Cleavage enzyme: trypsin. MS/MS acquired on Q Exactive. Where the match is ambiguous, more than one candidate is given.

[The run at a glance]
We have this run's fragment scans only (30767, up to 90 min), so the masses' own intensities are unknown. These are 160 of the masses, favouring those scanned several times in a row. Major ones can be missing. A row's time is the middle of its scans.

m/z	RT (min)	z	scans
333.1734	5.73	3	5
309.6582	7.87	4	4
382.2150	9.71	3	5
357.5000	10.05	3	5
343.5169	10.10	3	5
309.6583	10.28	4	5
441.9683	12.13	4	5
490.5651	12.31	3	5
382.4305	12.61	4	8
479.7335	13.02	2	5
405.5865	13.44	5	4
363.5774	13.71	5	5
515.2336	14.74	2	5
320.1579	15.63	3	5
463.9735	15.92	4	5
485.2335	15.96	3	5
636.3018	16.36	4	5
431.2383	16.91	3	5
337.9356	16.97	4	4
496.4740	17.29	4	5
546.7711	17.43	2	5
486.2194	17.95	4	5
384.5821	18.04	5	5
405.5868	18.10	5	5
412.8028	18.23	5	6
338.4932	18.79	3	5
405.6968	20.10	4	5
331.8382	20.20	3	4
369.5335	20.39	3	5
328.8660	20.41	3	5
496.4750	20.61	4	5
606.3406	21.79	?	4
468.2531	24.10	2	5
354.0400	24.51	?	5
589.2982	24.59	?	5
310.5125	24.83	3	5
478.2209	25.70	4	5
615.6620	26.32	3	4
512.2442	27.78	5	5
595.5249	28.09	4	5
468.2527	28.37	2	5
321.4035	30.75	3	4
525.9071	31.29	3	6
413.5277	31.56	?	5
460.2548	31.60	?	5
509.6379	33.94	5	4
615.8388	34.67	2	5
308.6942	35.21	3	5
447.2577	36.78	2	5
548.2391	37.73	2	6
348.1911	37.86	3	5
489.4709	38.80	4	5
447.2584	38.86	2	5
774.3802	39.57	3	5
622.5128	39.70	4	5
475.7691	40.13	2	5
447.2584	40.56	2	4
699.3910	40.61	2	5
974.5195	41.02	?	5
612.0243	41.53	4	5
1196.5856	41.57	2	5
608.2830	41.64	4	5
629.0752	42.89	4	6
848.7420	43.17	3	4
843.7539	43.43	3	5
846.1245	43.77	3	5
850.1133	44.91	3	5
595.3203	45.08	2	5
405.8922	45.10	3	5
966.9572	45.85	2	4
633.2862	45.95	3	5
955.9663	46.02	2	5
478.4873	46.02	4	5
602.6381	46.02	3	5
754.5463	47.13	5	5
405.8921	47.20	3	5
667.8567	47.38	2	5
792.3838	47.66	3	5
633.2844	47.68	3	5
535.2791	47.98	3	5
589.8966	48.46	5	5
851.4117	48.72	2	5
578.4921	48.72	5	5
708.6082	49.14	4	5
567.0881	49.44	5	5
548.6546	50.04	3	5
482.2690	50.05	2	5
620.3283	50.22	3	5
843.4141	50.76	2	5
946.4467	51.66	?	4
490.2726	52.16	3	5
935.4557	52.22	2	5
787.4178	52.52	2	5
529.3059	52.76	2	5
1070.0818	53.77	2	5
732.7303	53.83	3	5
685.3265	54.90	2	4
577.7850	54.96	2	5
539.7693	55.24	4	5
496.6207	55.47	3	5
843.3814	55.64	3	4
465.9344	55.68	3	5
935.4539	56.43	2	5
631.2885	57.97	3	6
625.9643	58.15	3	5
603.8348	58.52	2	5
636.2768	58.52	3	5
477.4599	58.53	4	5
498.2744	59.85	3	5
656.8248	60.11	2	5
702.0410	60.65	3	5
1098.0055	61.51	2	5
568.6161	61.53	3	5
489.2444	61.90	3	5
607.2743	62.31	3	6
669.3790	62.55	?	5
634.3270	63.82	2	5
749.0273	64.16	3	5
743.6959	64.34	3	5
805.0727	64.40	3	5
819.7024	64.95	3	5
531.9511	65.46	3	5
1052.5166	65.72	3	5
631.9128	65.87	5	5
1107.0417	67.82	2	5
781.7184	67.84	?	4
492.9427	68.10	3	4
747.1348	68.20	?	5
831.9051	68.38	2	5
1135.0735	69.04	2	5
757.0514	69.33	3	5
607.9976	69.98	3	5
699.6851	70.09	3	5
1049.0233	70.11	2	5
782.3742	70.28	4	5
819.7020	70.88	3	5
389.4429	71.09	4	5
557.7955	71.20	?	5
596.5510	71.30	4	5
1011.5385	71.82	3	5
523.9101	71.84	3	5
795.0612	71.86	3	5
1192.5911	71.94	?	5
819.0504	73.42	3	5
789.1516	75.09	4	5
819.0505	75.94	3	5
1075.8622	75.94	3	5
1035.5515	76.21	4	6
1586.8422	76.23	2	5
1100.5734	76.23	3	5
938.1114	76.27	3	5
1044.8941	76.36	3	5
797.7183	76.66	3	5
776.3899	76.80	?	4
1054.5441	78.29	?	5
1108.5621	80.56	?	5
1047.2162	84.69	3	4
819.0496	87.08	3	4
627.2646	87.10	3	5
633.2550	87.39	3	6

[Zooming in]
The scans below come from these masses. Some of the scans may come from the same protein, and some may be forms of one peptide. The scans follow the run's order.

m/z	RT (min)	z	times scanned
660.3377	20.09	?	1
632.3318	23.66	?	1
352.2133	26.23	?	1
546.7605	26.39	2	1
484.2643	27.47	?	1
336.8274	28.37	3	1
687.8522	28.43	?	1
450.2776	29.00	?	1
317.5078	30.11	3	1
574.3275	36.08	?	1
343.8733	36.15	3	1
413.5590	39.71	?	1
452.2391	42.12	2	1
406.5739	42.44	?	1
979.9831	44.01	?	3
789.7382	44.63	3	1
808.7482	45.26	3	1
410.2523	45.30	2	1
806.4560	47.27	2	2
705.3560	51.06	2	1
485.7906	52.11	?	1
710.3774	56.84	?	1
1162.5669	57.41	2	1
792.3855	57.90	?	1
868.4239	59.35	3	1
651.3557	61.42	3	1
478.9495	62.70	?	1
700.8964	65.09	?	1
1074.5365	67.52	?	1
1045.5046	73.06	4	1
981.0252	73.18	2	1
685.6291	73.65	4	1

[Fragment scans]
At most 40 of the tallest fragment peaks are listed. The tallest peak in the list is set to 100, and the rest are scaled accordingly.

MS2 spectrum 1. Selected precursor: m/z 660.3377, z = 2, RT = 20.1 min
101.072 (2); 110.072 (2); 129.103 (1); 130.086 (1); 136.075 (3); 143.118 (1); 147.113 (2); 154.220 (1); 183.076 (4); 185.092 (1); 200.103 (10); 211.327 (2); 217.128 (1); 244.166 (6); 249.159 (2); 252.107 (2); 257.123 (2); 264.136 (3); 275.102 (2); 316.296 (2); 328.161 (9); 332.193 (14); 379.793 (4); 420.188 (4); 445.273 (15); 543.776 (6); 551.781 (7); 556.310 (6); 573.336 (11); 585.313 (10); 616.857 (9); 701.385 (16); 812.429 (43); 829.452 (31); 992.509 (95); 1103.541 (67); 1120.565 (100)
Likeliest peptide: AQQYQQQLGQK (prob. 0.99)
What each peak is:
ion	m/z
y1	147.11
y3	332.19
y4	445.27
y5	573.34
y7	829.45
y8	992.51
y9	1120.57
b2	200.10
b3	328.16
y1-18	129.10
y1-17	130.09
y5-17	556.31
y7-17	812.43
y9-17	1103.54
b2-17	183.08
QQ internal	257.12
QQY internal	420.19
imm Q	101.07
imm Y	136.08

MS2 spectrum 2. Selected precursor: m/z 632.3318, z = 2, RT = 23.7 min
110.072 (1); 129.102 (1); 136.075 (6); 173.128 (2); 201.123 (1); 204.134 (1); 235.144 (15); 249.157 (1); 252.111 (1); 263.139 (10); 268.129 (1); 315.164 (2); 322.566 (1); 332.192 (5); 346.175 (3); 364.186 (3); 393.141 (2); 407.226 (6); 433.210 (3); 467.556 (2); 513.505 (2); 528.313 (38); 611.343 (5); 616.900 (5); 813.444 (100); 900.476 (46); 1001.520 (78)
Likeliest peptide: VYTSPSTPVQGK (prob. 0.99)
What each peak is:
ion	m/z
y2	204.13
y3	332.19
y5	528.31
y8	813.44
y8^2	407.23
y9	900.48
y10	1001.52
b2	263.14
b3	364.19
y1-18	129.10
y3-17	315.16
b3-18	346.18
b4-18	433.21
a2	235.14
imm Y	136.08

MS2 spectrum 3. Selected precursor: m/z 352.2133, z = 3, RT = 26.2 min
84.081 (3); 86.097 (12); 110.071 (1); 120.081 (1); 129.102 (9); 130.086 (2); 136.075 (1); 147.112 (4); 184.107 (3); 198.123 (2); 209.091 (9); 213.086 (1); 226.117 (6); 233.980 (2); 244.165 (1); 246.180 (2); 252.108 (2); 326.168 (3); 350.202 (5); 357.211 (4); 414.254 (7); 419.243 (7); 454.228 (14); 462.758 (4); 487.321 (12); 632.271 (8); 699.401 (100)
Likeliest peptide: LNKPDLQVK (prob. 0.99)
What each peak is:
ion	m/z
y1	147.11
y2	246.18
y4	487.32
y4^2	244.17
y6	699.40
y6^2	350.20
y7^2	414.25
y1-18	129.10
y1-17	130.09
y3-17	357.21
y8-17^2	462.76
PD internal	213.09
PDL internal	326.17
PDLQ internal	454.23
imm K-17	84.08
imm L/I	86.10

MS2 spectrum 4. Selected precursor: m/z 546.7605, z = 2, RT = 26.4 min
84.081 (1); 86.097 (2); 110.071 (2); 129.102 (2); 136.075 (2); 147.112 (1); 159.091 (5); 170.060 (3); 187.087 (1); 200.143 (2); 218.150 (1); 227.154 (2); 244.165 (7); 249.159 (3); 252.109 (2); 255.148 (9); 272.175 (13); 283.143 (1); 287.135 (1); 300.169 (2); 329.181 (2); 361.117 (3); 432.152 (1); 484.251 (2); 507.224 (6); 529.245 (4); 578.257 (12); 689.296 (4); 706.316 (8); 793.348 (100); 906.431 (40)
Likeliest peptide: WLSQAC[Carbamidomethyl]EAK (prob. 0.99)
What each peak is:
ion	m/z
y1	147.11
y2	218.15
y4	507.22
y5	578.26
y6	706.32
y7	793.35
y8	906.43
b2	300.17
y1-18	129.10
y3-18	329.18
y6-17	689.30
a2	272.18
SQA internal	287.14
AC[Carbamidomethyl]E internal	361.12
AC[Carbamidomethyl]EA internal	432.15
imm K-17	84.08
imm L/I	86.10
imm W	159.09

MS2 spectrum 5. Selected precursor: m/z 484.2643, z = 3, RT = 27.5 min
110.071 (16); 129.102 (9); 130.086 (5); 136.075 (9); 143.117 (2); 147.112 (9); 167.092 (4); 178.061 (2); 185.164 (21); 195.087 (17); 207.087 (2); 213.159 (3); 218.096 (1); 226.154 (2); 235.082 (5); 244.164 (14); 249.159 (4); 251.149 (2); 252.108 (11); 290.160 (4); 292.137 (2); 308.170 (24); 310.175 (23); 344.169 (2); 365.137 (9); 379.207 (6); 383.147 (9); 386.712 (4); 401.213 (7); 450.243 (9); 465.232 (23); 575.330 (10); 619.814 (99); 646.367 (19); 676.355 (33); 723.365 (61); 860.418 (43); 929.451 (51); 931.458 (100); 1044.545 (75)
Likeliest peptide: VIGHLAHGNLEYK (prob. 0.99)
What each peak is:
ion	m/z
y1	147.11
y2	310.18
y6	723.37
y7	860.42
y8	931.46
y9	1044.55
y11^2	619.81
y12^2	676.36
b2	213.16
b9^2	450.24
y1-18	129.10
y1-17	130.09
a2	185.16
GH-28 internal	167.09
GH internal	195.09
HL internal	251.15
IGH internal	308.17
GHLA internal	379.21
imm H	110.07
imm Y	136.08

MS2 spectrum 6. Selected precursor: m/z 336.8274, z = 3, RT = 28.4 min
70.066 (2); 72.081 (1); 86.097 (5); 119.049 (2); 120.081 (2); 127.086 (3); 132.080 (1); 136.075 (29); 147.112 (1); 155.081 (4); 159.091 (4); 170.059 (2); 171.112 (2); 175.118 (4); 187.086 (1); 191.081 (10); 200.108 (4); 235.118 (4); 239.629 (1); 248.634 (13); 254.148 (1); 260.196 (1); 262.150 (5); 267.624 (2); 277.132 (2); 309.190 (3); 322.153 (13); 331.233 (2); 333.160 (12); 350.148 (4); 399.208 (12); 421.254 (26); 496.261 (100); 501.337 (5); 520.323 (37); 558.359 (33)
Likeliest peptide: YYWPHSR (prob. 0.95)
What each peak is:
ion	m/z
y1	175.12
y2	262.15
y3	399.21
y3^2	200.11
y4	496.26
y4^2	248.63
y4-18^2	239.63
y5-17^2	333.16
PH internal	235.12
YW-28 internal	322.15
YW internal	350.15
imm P	70.07
imm Y	136.08
imm W	159.09

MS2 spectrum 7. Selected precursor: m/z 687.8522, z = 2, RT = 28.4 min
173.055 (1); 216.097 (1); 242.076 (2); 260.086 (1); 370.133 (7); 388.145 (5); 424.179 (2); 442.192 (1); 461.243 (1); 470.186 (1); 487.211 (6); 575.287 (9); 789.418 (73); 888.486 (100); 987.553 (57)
Likeliest peptide: DGSQVVTLNQGTR (prob. 0.99)
What each peak is:
ion	m/z
y4	461.24
y5	575.29
y7	789.42
y8	888.49
y9	987.55
b2	173.06
b3	260.09
b4	388.15
b5	487.21
b3-18	242.08
b4-18	370.13
b5-17	470.19
SQ internal	216.10

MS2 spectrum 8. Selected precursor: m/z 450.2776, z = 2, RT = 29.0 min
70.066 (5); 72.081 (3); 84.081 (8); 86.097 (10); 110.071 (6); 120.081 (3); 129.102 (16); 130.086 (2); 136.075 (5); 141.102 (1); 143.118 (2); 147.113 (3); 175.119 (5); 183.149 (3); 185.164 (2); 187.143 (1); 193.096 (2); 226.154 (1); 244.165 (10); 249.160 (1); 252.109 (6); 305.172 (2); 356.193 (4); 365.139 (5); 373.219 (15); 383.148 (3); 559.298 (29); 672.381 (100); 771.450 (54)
Likeliest peptide: KVIWPTR (prob. 0.99)
What each peak is:
ion	m/z
y1	175.12
y3	373.22
y4	559.30
y5	672.38
y6	771.45
y3-17	356.19
imm P	70.07
imm V	72.08
imm K-17	84.08
imm L/I	86.10

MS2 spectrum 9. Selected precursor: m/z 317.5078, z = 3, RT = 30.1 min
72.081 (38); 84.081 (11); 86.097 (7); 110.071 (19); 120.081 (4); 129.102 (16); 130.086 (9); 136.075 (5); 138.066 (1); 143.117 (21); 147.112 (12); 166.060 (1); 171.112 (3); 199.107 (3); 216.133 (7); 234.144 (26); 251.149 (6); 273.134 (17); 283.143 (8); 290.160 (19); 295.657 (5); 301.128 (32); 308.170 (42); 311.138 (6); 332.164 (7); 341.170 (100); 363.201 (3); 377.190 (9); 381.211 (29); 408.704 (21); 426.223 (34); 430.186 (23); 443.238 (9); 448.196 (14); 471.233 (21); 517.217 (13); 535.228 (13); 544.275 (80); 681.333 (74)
Likeliest peptide: VGLHYFSK (prob. 0.99)
What each peak is:
ion	m/z
y1	147.11
y2	234.14
y3	381.21
y4	544.28
y5	681.33
y5^2	341.17
y7^2	426.22
y1-17	130.09
y2-18	216.13
y3-18	363.20
y5-18^2	332.16
a2	129.10
GL-28 internal	143.12
GL internal	171.11
LH internal	251.15
HY-28 internal	273.13
YF-28 internal	283.14
HY internal	301.13
GLH internal	308.17
YF internal	311.14
HYF internal	448.20
GLHY internal	471.23
HYFS internal	535.23
imm V	72.08
imm K-17	84.08
imm L/I	86.10
imm H	110.07
imm F	120.08
imm Y	136.08

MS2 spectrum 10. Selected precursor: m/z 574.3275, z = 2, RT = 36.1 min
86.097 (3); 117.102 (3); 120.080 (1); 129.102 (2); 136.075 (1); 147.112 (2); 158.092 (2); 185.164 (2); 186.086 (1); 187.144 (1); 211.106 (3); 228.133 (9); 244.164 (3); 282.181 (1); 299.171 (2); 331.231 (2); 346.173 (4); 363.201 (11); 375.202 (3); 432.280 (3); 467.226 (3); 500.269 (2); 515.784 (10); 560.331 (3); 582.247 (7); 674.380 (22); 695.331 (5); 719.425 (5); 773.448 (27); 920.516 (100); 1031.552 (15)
Likeliest peptide: VQFVNQTALK (prob. 0.99)
What each peak is:
ion	m/z
y1	147.11
y3	331.23
y4	432.28
y6	674.38
y7	773.45
y8	920.52
b2	228.13
b3	375.20
y1-18	129.10
y9-17	1031.55
y9-18^2	515.78
b2-17	211.11
imm L/I	86.10
imm F	120.08

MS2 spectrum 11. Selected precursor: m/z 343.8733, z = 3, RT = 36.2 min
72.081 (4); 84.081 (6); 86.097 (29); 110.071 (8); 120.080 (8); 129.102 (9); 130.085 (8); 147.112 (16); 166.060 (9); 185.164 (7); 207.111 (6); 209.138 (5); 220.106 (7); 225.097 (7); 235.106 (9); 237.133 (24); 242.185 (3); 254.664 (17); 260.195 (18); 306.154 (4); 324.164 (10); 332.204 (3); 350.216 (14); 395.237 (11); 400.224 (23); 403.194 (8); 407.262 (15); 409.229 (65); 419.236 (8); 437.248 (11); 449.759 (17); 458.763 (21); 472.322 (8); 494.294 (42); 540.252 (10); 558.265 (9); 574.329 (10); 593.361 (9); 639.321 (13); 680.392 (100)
Likeliest peptide: LVHSVSFLK (prob. 0.99)
What each peak is:
ion	m/z
y1	147.11
y2	260.20
y3	407.26
y4	494.29
y5	593.36
y6	680.39
y7^2	409.23
y8^2	458.76
b3	350.22
b4	437.25
y1-18	129.10
y1-17	130.09
y2-18	242.19
y7-18^2	400.22
y8-18^2	449.76
b3-18	332.20
b4-18	419.24
a2	185.16
SF-28 internal	207.11
VH-28 internal	209.14
HS internal	225.10
SF internal	235.11
VH internal	237.13
VHS-18 internal	306.15
VHS internal	324.16
imm V	72.08
imm K-17	84.08
imm L/I	86.10
imm H	110.07
imm F	120.08

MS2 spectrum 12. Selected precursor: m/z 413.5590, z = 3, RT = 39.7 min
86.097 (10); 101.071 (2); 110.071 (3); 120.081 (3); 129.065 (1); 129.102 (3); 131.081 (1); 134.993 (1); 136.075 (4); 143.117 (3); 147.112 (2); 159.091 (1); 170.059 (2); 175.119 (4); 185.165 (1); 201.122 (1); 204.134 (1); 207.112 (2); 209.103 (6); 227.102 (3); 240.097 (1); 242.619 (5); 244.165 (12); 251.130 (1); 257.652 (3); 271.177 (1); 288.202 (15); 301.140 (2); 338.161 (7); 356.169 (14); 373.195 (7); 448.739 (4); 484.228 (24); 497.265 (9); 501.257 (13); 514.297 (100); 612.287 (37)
Likeliest peptide: HAFQQLPELR (prob. 0.99)
What each peak is:
ion	m/z
y1	175.12
y2	288.20
y4	514.30
y4^2	257.65
b2	209.10
b3	356.17
b4	484.23
b4^2	242.62
b5	612.29
y2-17	271.18
y4-17	497.27
b3-18	338.16
PE internal	227.10
imm L/I	86.10
imm Q	101.07
imm H	110.07
imm F	120.08

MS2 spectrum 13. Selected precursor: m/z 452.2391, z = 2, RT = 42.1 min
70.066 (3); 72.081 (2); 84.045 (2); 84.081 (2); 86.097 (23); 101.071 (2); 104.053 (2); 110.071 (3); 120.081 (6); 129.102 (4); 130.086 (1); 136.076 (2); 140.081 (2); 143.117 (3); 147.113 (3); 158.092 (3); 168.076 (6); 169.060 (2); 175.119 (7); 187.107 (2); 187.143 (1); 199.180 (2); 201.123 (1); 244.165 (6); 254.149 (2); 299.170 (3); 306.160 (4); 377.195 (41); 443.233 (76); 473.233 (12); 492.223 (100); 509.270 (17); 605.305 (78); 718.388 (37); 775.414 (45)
Likeliest peptide: QGLLDAMR (prob. 0.99)
What each peak is:
ion	m/z
y1	175.12
y2	306.16
y3	377.20
y4	492.22
y5	605.31
y6	718.39
y7	775.41
b3	299.17
b2-18	168.08
b2-17	169.06
b5-18	509.27
a1	101.07
a2	158.09
precursor-18^2	443.23
imm Q-17	84.05
imm L/I	86.10
imm M	104.05

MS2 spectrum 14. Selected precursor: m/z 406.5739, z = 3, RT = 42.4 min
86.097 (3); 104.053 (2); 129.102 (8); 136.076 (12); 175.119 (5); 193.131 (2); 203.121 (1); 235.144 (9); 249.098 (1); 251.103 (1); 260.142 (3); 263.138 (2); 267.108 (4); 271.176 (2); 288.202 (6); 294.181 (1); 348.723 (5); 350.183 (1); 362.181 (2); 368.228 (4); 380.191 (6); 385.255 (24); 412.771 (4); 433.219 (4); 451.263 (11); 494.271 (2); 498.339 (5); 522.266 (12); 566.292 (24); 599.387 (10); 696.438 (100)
Likeliest peptide: YVMKPTLPIR (prob. 0.99)
What each peak is:
ion	m/z
y1	175.12
y2	288.20
y3	385.26
y3^2	193.13
y4	498.34
y5	599.39
y6	696.44
y6^2	348.72
y7^2	412.77
b2	263.14
y2-17	271.18
y3-17	368.23
a2	235.14
MK internal	260.14
imm L/I	86.10
imm M	104.05
imm Y	136.08

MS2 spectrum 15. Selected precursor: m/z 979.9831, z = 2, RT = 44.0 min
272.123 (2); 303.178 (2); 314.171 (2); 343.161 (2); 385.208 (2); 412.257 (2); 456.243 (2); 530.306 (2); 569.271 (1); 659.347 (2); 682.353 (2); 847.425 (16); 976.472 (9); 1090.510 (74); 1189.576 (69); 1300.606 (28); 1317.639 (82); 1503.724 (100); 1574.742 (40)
Likeliest peptide: IAEAAWQVNESTENIGAR (prob. 0.99)
What each peak is:
ion	m/z
y3	303.18
y5	530.31
y6	659.35
y8	847.43
y9	976.47
y10	1090.51
y11	1189.58
y12	1317.64
y13	1503.72
y14	1574.74
b3	314.17
b4	385.21
b5	456.24
b12	1300.61
AEA internal	272.12
VNE internal	343.16

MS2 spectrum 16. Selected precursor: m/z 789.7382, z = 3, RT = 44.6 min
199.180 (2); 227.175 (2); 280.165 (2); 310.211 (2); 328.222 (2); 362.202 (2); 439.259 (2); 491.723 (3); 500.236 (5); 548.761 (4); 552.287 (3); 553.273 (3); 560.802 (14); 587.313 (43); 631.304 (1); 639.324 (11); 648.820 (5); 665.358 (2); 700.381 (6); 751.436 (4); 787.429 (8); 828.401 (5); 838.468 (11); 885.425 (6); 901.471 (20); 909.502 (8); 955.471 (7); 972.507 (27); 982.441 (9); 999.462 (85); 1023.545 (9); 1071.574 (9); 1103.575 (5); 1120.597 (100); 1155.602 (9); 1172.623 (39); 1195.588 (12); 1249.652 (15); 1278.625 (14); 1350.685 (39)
Likeliest peptide: SQTVHFQGNPVTVANSIPQAGSK (prob. 0.99)
What each peak is:
ion	m/z
y4	362.20
y6	587.31
y8	787.43
y9	901.47
y10	972.51
y11	1071.57
y12	1172.62
b5	553.27
b7	828.40
b8	885.43
b9	999.46
b9^2	500.24
b10^2	548.76
b11	1195.59
b12^2	648.82
y12-17	1155.60
b9-17	982.44
b9-17^2	491.72
b12-18	1278.63
Likely interfering peptide: ILTEPNASITVQYK [z=2] - b2 227.18, b3 328.22, y6 751.44, y7 838.47, y8 909.50, y9 1023.55, y10 1120.60, y12 1350.69

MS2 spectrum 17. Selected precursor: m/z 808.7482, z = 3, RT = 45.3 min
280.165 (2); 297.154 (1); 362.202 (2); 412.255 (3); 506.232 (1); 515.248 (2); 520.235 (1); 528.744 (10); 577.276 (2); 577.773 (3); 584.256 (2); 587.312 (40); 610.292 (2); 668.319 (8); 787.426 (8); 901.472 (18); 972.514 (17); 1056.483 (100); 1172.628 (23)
Likeliest peptide: SQTVH[Carbamidomethyl]FQGNPVTVANSIPQAGSK (prob. 0.20); alternatively [Carbamidomethyl]-SQTVHFQGNPVTVANSIPQAGSK (prob. 0.20)
Too few site-determining ions to place the modification firmly.
What each peak is (first sequence):
ion	m/z
y4	362.20
y6	587.31
y8	787.43
y9	901.47
y10	972.51
y12	1172.63
b5	610.29
b9	1056.48
b9^2	528.74
b10^2	577.28
b9-17^2	520.24
b12-18^2	668.32
PQA internal	297.15

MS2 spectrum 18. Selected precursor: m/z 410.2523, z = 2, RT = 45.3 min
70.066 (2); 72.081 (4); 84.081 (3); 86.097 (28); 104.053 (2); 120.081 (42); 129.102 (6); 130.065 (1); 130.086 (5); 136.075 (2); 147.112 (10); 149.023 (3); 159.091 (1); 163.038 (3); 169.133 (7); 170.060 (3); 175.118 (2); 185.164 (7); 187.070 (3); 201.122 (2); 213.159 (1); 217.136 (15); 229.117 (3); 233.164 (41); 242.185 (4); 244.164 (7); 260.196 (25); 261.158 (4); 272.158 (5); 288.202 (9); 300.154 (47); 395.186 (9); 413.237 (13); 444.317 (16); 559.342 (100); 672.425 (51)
Likeliest peptide: FLDLALK (prob. 0.75)
What each peak is:
ion	m/z
y1	147.11
y2	260.20
y4	444.32
y5	559.34
y6	672.43
b2	261.16
y1-18	129.10
y1-17	130.09
y2-18	242.19
a2	233.16
LD-28 internal	201.12
LD internal	229.12
DLA internal	300.15
LDLA internal	413.24
imm K-17	84.08
imm L/I	86.10
imm F	120.08

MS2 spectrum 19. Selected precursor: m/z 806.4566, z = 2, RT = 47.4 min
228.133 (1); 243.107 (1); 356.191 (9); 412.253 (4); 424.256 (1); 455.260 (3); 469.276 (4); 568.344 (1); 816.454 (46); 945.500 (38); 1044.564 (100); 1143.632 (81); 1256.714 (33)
Likeliest peptide: INQLVVEPTLQTTR (prob. 0.90)
What each peak is:
ion	m/z
y7	816.45
y8	945.50
y9	1044.56
y10	1143.63
y11	1256.71
b2	228.13
b3	356.19
b4	469.28
b5	568.34
NQ internal	243.11
NQLV internal	455.26

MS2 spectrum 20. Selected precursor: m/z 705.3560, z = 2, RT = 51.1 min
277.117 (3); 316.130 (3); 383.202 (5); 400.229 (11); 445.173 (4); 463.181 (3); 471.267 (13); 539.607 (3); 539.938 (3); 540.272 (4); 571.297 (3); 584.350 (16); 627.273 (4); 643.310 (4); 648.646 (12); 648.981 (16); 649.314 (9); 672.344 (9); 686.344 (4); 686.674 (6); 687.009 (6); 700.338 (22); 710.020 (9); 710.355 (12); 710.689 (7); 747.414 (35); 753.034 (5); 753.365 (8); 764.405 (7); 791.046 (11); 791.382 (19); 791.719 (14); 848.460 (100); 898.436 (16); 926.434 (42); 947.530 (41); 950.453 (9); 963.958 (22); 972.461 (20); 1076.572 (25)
Likeliest peptide: EGFEVTYLAPQR (prob. 0.99)
What each peak is:
ion	m/z
y3	400.23
y4	471.27
y5	584.35
y6	747.41
y7	848.46
y8	947.53
y9	1076.57
b4	463.18
y3-17	383.20
b3-18	316.13
b4-18	445.17
FE internal	277.12

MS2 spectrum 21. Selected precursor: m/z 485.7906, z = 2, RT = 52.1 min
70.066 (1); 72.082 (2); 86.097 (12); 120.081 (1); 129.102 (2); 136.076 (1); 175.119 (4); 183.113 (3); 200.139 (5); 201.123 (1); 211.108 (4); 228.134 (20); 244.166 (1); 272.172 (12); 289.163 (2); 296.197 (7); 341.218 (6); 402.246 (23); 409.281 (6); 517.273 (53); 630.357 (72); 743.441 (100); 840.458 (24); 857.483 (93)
Likeliest peptide: INLLDLNR (prob. 0.90)
What each peak is:
ion	m/z
y1	175.12
y2	289.16
y3	402.25
y4	517.27
y5	630.36
y6	743.44
y7	857.48
b2	228.13
b3	341.22
y7-17	840.46
b2-17	211.11
a2	200.14
imm L/I	86.10

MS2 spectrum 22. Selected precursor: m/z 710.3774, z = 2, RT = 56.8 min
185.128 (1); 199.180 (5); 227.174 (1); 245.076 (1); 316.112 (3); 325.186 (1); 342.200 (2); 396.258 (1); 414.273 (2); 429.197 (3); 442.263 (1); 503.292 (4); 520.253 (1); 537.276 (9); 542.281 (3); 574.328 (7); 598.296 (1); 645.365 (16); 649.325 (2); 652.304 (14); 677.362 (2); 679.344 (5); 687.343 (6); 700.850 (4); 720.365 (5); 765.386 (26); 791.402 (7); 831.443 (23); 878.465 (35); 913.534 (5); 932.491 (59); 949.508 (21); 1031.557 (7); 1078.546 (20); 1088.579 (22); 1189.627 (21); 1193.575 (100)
Likeliest peptide: LIDEALLDQYAR (prob. 0.99)
What each peak is:
ion	m/z
y4	537.28
y5	652.30
y6	765.39
y7	878.47
y8	949.51
y9	1078.55
y10	1193.58
b2	227.17
b3	342.20
b5	542.28
y4-17	520.25
a2	199.18
AL internal	185.13
DE internal	245.08
DEA internal	316.11
IDEA internal	429.20

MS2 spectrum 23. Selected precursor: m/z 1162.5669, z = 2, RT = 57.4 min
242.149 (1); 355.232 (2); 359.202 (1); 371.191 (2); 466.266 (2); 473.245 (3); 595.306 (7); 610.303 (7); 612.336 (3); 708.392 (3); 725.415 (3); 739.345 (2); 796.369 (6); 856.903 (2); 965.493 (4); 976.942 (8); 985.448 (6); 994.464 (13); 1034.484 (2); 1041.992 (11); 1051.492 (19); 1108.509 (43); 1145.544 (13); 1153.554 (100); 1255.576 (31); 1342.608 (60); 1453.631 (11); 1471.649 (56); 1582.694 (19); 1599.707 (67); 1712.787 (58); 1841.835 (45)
Likeliest peptide: QLLQELQESFGGPTGEHNSPR (prob. 0.99)
What each peak is:
ion	m/z
y3	359.20
y4	473.25
y5	610.30
y6	739.35
y7	796.37
y9	994.46
y10	1051.49
y11	1108.51
y12	1255.58
y13	1342.61
y14	1471.65
y15	1599.71
y16	1712.79
y16^2	856.90
y17	1841.84
y18^2	985.45
y19^2	1041.99
b2	242.15
b3	355.23
b5	612.34
b6	725.42
y14-18	1453.63
y15-17	1582.69
y18-17^2	976.94
b4-17	466.27
b5-17	595.31
b6-17	708.39
b8-17	965.49
precursor-18^2	1153.55
LQE internal	371.19

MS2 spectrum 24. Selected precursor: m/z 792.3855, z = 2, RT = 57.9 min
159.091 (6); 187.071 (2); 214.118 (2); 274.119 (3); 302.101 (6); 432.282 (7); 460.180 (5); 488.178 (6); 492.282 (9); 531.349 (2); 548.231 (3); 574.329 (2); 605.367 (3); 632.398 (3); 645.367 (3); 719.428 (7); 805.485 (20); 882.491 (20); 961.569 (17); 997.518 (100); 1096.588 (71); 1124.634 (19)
Likeliest peptide: DADWVDYSTVTALK (prob. 0.99)
What each peak is:
ion	m/z
y4	432.28
y5	531.35
y6	632.40
y7	719.43
y8	882.49
y9	997.52
y10	1096.59
b2	187.07
b3	302.10
b4	488.18
a4	460.18
imm W	159.09

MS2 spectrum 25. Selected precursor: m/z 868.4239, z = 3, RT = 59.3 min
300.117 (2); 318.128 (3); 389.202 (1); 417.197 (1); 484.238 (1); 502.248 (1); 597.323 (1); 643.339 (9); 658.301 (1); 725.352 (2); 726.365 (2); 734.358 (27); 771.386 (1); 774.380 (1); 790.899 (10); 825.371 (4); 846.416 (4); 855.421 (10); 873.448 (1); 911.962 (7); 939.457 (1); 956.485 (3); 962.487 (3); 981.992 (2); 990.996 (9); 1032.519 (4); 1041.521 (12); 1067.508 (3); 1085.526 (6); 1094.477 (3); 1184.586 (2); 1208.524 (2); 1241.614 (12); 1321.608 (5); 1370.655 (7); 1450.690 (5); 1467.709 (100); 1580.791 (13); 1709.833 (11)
Likeliest peptide: no confident match

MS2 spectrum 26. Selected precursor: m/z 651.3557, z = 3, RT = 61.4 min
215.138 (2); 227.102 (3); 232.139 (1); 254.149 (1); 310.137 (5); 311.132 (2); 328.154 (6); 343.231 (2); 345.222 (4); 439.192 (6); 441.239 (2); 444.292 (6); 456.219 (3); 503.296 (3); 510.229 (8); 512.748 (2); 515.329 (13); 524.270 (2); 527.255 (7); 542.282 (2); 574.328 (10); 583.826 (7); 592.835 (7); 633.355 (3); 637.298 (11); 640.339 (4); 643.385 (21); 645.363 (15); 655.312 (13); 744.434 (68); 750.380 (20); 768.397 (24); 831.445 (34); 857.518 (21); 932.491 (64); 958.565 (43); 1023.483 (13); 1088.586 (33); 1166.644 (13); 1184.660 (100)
Likeliest peptide: LDEVSTHLAYHRVVRR selected as M+1 (prob. 0.30)
What each peak is:
ion	m/z
y5^2	343.23
precursor-17^3	645.36

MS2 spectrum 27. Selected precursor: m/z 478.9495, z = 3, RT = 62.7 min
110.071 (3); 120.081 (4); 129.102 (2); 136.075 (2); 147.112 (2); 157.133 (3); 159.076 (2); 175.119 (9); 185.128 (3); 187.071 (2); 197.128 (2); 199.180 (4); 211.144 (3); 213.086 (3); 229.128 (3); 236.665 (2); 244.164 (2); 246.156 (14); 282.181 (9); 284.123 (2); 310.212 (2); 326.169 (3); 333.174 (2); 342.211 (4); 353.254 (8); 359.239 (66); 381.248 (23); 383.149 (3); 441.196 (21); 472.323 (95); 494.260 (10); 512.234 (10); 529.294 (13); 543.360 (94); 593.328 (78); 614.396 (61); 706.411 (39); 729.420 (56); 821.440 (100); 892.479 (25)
Likeliest peptide: VPLAPDIDAAIIAR (prob. 0.99)
What each peak is:
ion	m/z
y1	175.12
y2	246.16
y3	359.24
y4	472.32
y4^2	236.67
y5	543.36
y6	614.40
y7	729.42
b2	197.13
b3	310.21
b4	381.25
b6	593.33
b7	706.41
b8	821.44
b9	892.48
y2-17	229.13
y3-17	342.21
a4	353.25
LA-28 internal	157.13
DA-28 internal	159.08
LA internal	185.13
DA internal	187.07
PL internal	211.14
PD internal	213.09
PLA internal	282.18
APD internal	284.12
PDI internal	326.17
PDID internal	441.20
PLAPD internal	494.26
PDIDA internal	512.23

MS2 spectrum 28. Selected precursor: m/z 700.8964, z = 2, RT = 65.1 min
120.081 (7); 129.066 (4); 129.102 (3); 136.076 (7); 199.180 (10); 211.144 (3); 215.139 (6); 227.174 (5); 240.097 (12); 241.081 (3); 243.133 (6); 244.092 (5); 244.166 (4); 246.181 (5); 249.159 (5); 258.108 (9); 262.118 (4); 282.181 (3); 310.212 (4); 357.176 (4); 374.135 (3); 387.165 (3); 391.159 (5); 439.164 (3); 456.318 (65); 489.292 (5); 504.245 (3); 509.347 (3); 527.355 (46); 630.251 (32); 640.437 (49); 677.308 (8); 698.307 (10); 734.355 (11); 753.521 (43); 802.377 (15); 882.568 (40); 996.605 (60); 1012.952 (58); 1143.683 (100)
Likeliest peptide: EQFNELIAPLVK (prob. 0.99)
What each peak is:
ion	m/z
y2	246.18
y4	456.32
y5	527.36
y6	640.44
y7	753.52
y8	882.57
y9	996.61
y10	1143.68
b2	258.11
y1-18	129.10
b2-18	240.10
b2-17	241.08
b3-18	387.17
b5-18	630.25
LI-28 internal	199.18
PL internal	211.14
EL-28 internal	215.14
LI internal	227.17
EL internal	243.13
NE internal	244.09
FN internal	262.12
IAP internal	282.18
PLV internal	310.21
NEL internal	357.18
FNE internal	391.16
FNEL internal	504.25
imm F	120.08

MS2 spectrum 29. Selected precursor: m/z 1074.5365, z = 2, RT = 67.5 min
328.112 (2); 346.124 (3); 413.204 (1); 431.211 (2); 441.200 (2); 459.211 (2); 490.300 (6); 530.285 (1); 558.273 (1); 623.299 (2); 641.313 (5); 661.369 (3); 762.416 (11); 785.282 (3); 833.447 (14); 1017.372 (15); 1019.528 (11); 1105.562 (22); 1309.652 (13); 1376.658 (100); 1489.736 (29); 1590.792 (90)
Likeliest peptide: ETDLVTIGNDAWATGNPVFK (prob. 0.99)
What each peak is:
ion	m/z
y4	490.30
y6	661.37
y7	762.42
y8	833.45
y9	1019.53
y13	1376.66
y14	1489.74
y15	1590.79
b3	346.12
b4	459.21
b5	558.27
b3-18	328.11
b4-18	441.20
b6-18	641.31
a4	431.21
a5	530.29

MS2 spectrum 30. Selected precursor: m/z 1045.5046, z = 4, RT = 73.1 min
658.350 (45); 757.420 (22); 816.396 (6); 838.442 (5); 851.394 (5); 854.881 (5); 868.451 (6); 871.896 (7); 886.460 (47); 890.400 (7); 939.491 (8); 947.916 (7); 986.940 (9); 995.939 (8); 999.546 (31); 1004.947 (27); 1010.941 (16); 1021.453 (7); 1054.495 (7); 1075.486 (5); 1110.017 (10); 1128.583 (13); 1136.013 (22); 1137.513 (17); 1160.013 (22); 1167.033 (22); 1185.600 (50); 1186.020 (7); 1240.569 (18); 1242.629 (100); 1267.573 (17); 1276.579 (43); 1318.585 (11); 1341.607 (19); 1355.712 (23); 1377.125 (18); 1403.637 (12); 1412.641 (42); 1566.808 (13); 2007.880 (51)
Likeliest peptide: QHPIFEREGNNLYC[Carbamidomethyl]EVPINFAMAALGGEIEVPTLDGR and a sodium ion in place of a proton (+21.982 Da), position not fixed by the fragments (prob. 0.40)
What each peak is:
ion	m/z
y6	658.35
y7	757.42
y8	886.46
y9	999.55
y10	1128.58
y11	1185.60
y12	1242.63
y13	1355.71
b16^2	1004.95
b18^2	1110.02
b19^2	1167.03
b20^2	1240.57
b22^2	1341.61
b23^2	1377.13
b24^2	1412.64
y8-18	868.45
b16-18^2	995.94
b21-17^2	1267.57
b24-18^2	1403.64

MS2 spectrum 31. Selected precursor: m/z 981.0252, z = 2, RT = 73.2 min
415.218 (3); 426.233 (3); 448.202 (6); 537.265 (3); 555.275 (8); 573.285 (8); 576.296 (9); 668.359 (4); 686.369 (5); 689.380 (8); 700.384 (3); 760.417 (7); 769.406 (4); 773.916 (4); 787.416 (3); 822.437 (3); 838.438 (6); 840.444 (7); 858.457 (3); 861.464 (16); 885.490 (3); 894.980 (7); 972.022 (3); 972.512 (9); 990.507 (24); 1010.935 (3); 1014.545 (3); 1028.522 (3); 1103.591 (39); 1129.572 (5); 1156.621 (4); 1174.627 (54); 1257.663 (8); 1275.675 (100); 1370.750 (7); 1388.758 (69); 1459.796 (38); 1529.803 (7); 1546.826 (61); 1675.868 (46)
Likeliest peptide: TAIESALTALETALKGEDK (prob. 0.99)
What each peak is:
ion	m/z
y4	448.20
y5	576.30
y6	689.38
y7	760.42
y8	861.46
y9	990.51
y10	1103.59
y11	1174.63
y12	1275.68
y13	1388.76
y14	1459.80
y15	1546.83
y15^2	773.92
y16	1675.87
y16^2	838.44
y17^2	894.98
b4	415.22
b6	573.29
b7	686.37
b8	787.42
b9	858.46
y11-18	1156.62
y12-18	1257.66
y13-18	1370.75
y15-17	1529.80
b6-18	555.28
b7-18	668.36
b8-18	769.41
b9-18	840.44
precursor-18^2	972.02
precursor-17^2	972.51

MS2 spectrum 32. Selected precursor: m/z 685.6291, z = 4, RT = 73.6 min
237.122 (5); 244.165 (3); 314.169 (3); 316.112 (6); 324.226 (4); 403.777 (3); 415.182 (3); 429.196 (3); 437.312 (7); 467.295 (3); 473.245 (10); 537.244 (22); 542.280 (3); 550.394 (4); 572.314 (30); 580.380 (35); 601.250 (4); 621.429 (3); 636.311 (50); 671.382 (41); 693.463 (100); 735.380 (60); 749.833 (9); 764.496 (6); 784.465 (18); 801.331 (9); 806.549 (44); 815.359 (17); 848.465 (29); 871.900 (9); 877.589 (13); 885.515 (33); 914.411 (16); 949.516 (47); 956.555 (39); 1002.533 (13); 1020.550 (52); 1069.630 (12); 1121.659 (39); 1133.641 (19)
Likeliest peptide: AGKPLLIIAEDVEGEALATLVVNTM[Oxidation]R (prob. 0.99)
What each peak is:
ion	m/z
y4	537.24
y5	636.31
y6	735.38
y7	848.47
y8	949.52
y9	1020.55
y10	1133.64
b5	467.30
b6	580.38
b7	693.46
b8	806.55
b8^2	403.78
b9	877.59
b11	1121.66
y4-64	473.25
y5-64	572.31
y6-64	671.38
y7-64	784.47
y8-64	885.52
y9-64	956.56
y9-18	1002.53
y10-64	1069.63
IAE internal	314.17
AED internal	316.11
PLL internal	324.23
AEDV internal	415.18
IAED internal	429.20
PLLI internal	437.31
PLLII internal	550.39
PLLIIA internal	621.43

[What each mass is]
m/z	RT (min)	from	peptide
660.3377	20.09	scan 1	AQQYQQQLGQK
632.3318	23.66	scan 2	VYTSPSTPVQGK
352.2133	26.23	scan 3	LNKPDLQVK
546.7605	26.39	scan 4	WLSQAC[Carbamidomethyl]EAK
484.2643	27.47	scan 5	VIGHLAHGNLEYK
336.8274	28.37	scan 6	YYWPHSR
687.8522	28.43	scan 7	DGSQVVTLNQGTR
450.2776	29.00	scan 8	KVIWPTR
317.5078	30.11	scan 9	VGLHYFSK
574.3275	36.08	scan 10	VQFVNQTALK
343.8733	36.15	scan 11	LVHSVSFLK
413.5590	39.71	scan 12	HAFQQLPELR
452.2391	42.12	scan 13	QGLLDAMR
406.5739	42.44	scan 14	YVMKPTLPIR
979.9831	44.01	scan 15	IAEAAWQVNESTENIGAR
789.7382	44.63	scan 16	SQTVHFQGNPVTVANSIPQAGSK
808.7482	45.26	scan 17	SQTVH[Carbamidomethyl]FQGNPVTVANSIPQAGSK (only a guess)
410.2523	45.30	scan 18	FLDLALK (uncertain)
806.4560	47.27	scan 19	INQLVVEPTLQTTR
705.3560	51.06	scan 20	EGFEVTYLAPQR
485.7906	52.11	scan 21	INLLDLNR
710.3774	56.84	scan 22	LIDEALLDQYAR
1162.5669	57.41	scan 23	QLLQELQESFGGPTGEHNSPR
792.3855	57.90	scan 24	DADWVDYSTVTALK
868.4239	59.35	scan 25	unknown
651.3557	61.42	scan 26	LDEVSTHLAYHRVVRR selected as M+1 (only a guess)
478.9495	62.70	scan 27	VPLAPDIDAAIIAR
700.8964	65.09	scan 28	EQFNELIAPLVK
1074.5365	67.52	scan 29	ETDLVTIGNDAWATGNPVFK
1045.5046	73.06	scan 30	QHPIFEREGNNLYC[Carbamidomethyl]EVPINFAMAALGGEIEVPTLDGR plus a sodium ion in place of a proton (+21.982 Da), site not determined (only a guess)
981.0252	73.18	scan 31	TAIESALTALETALKGEDK
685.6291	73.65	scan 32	AGKPLLIIAEDVEGEALATLVVNTM[Oxidation]R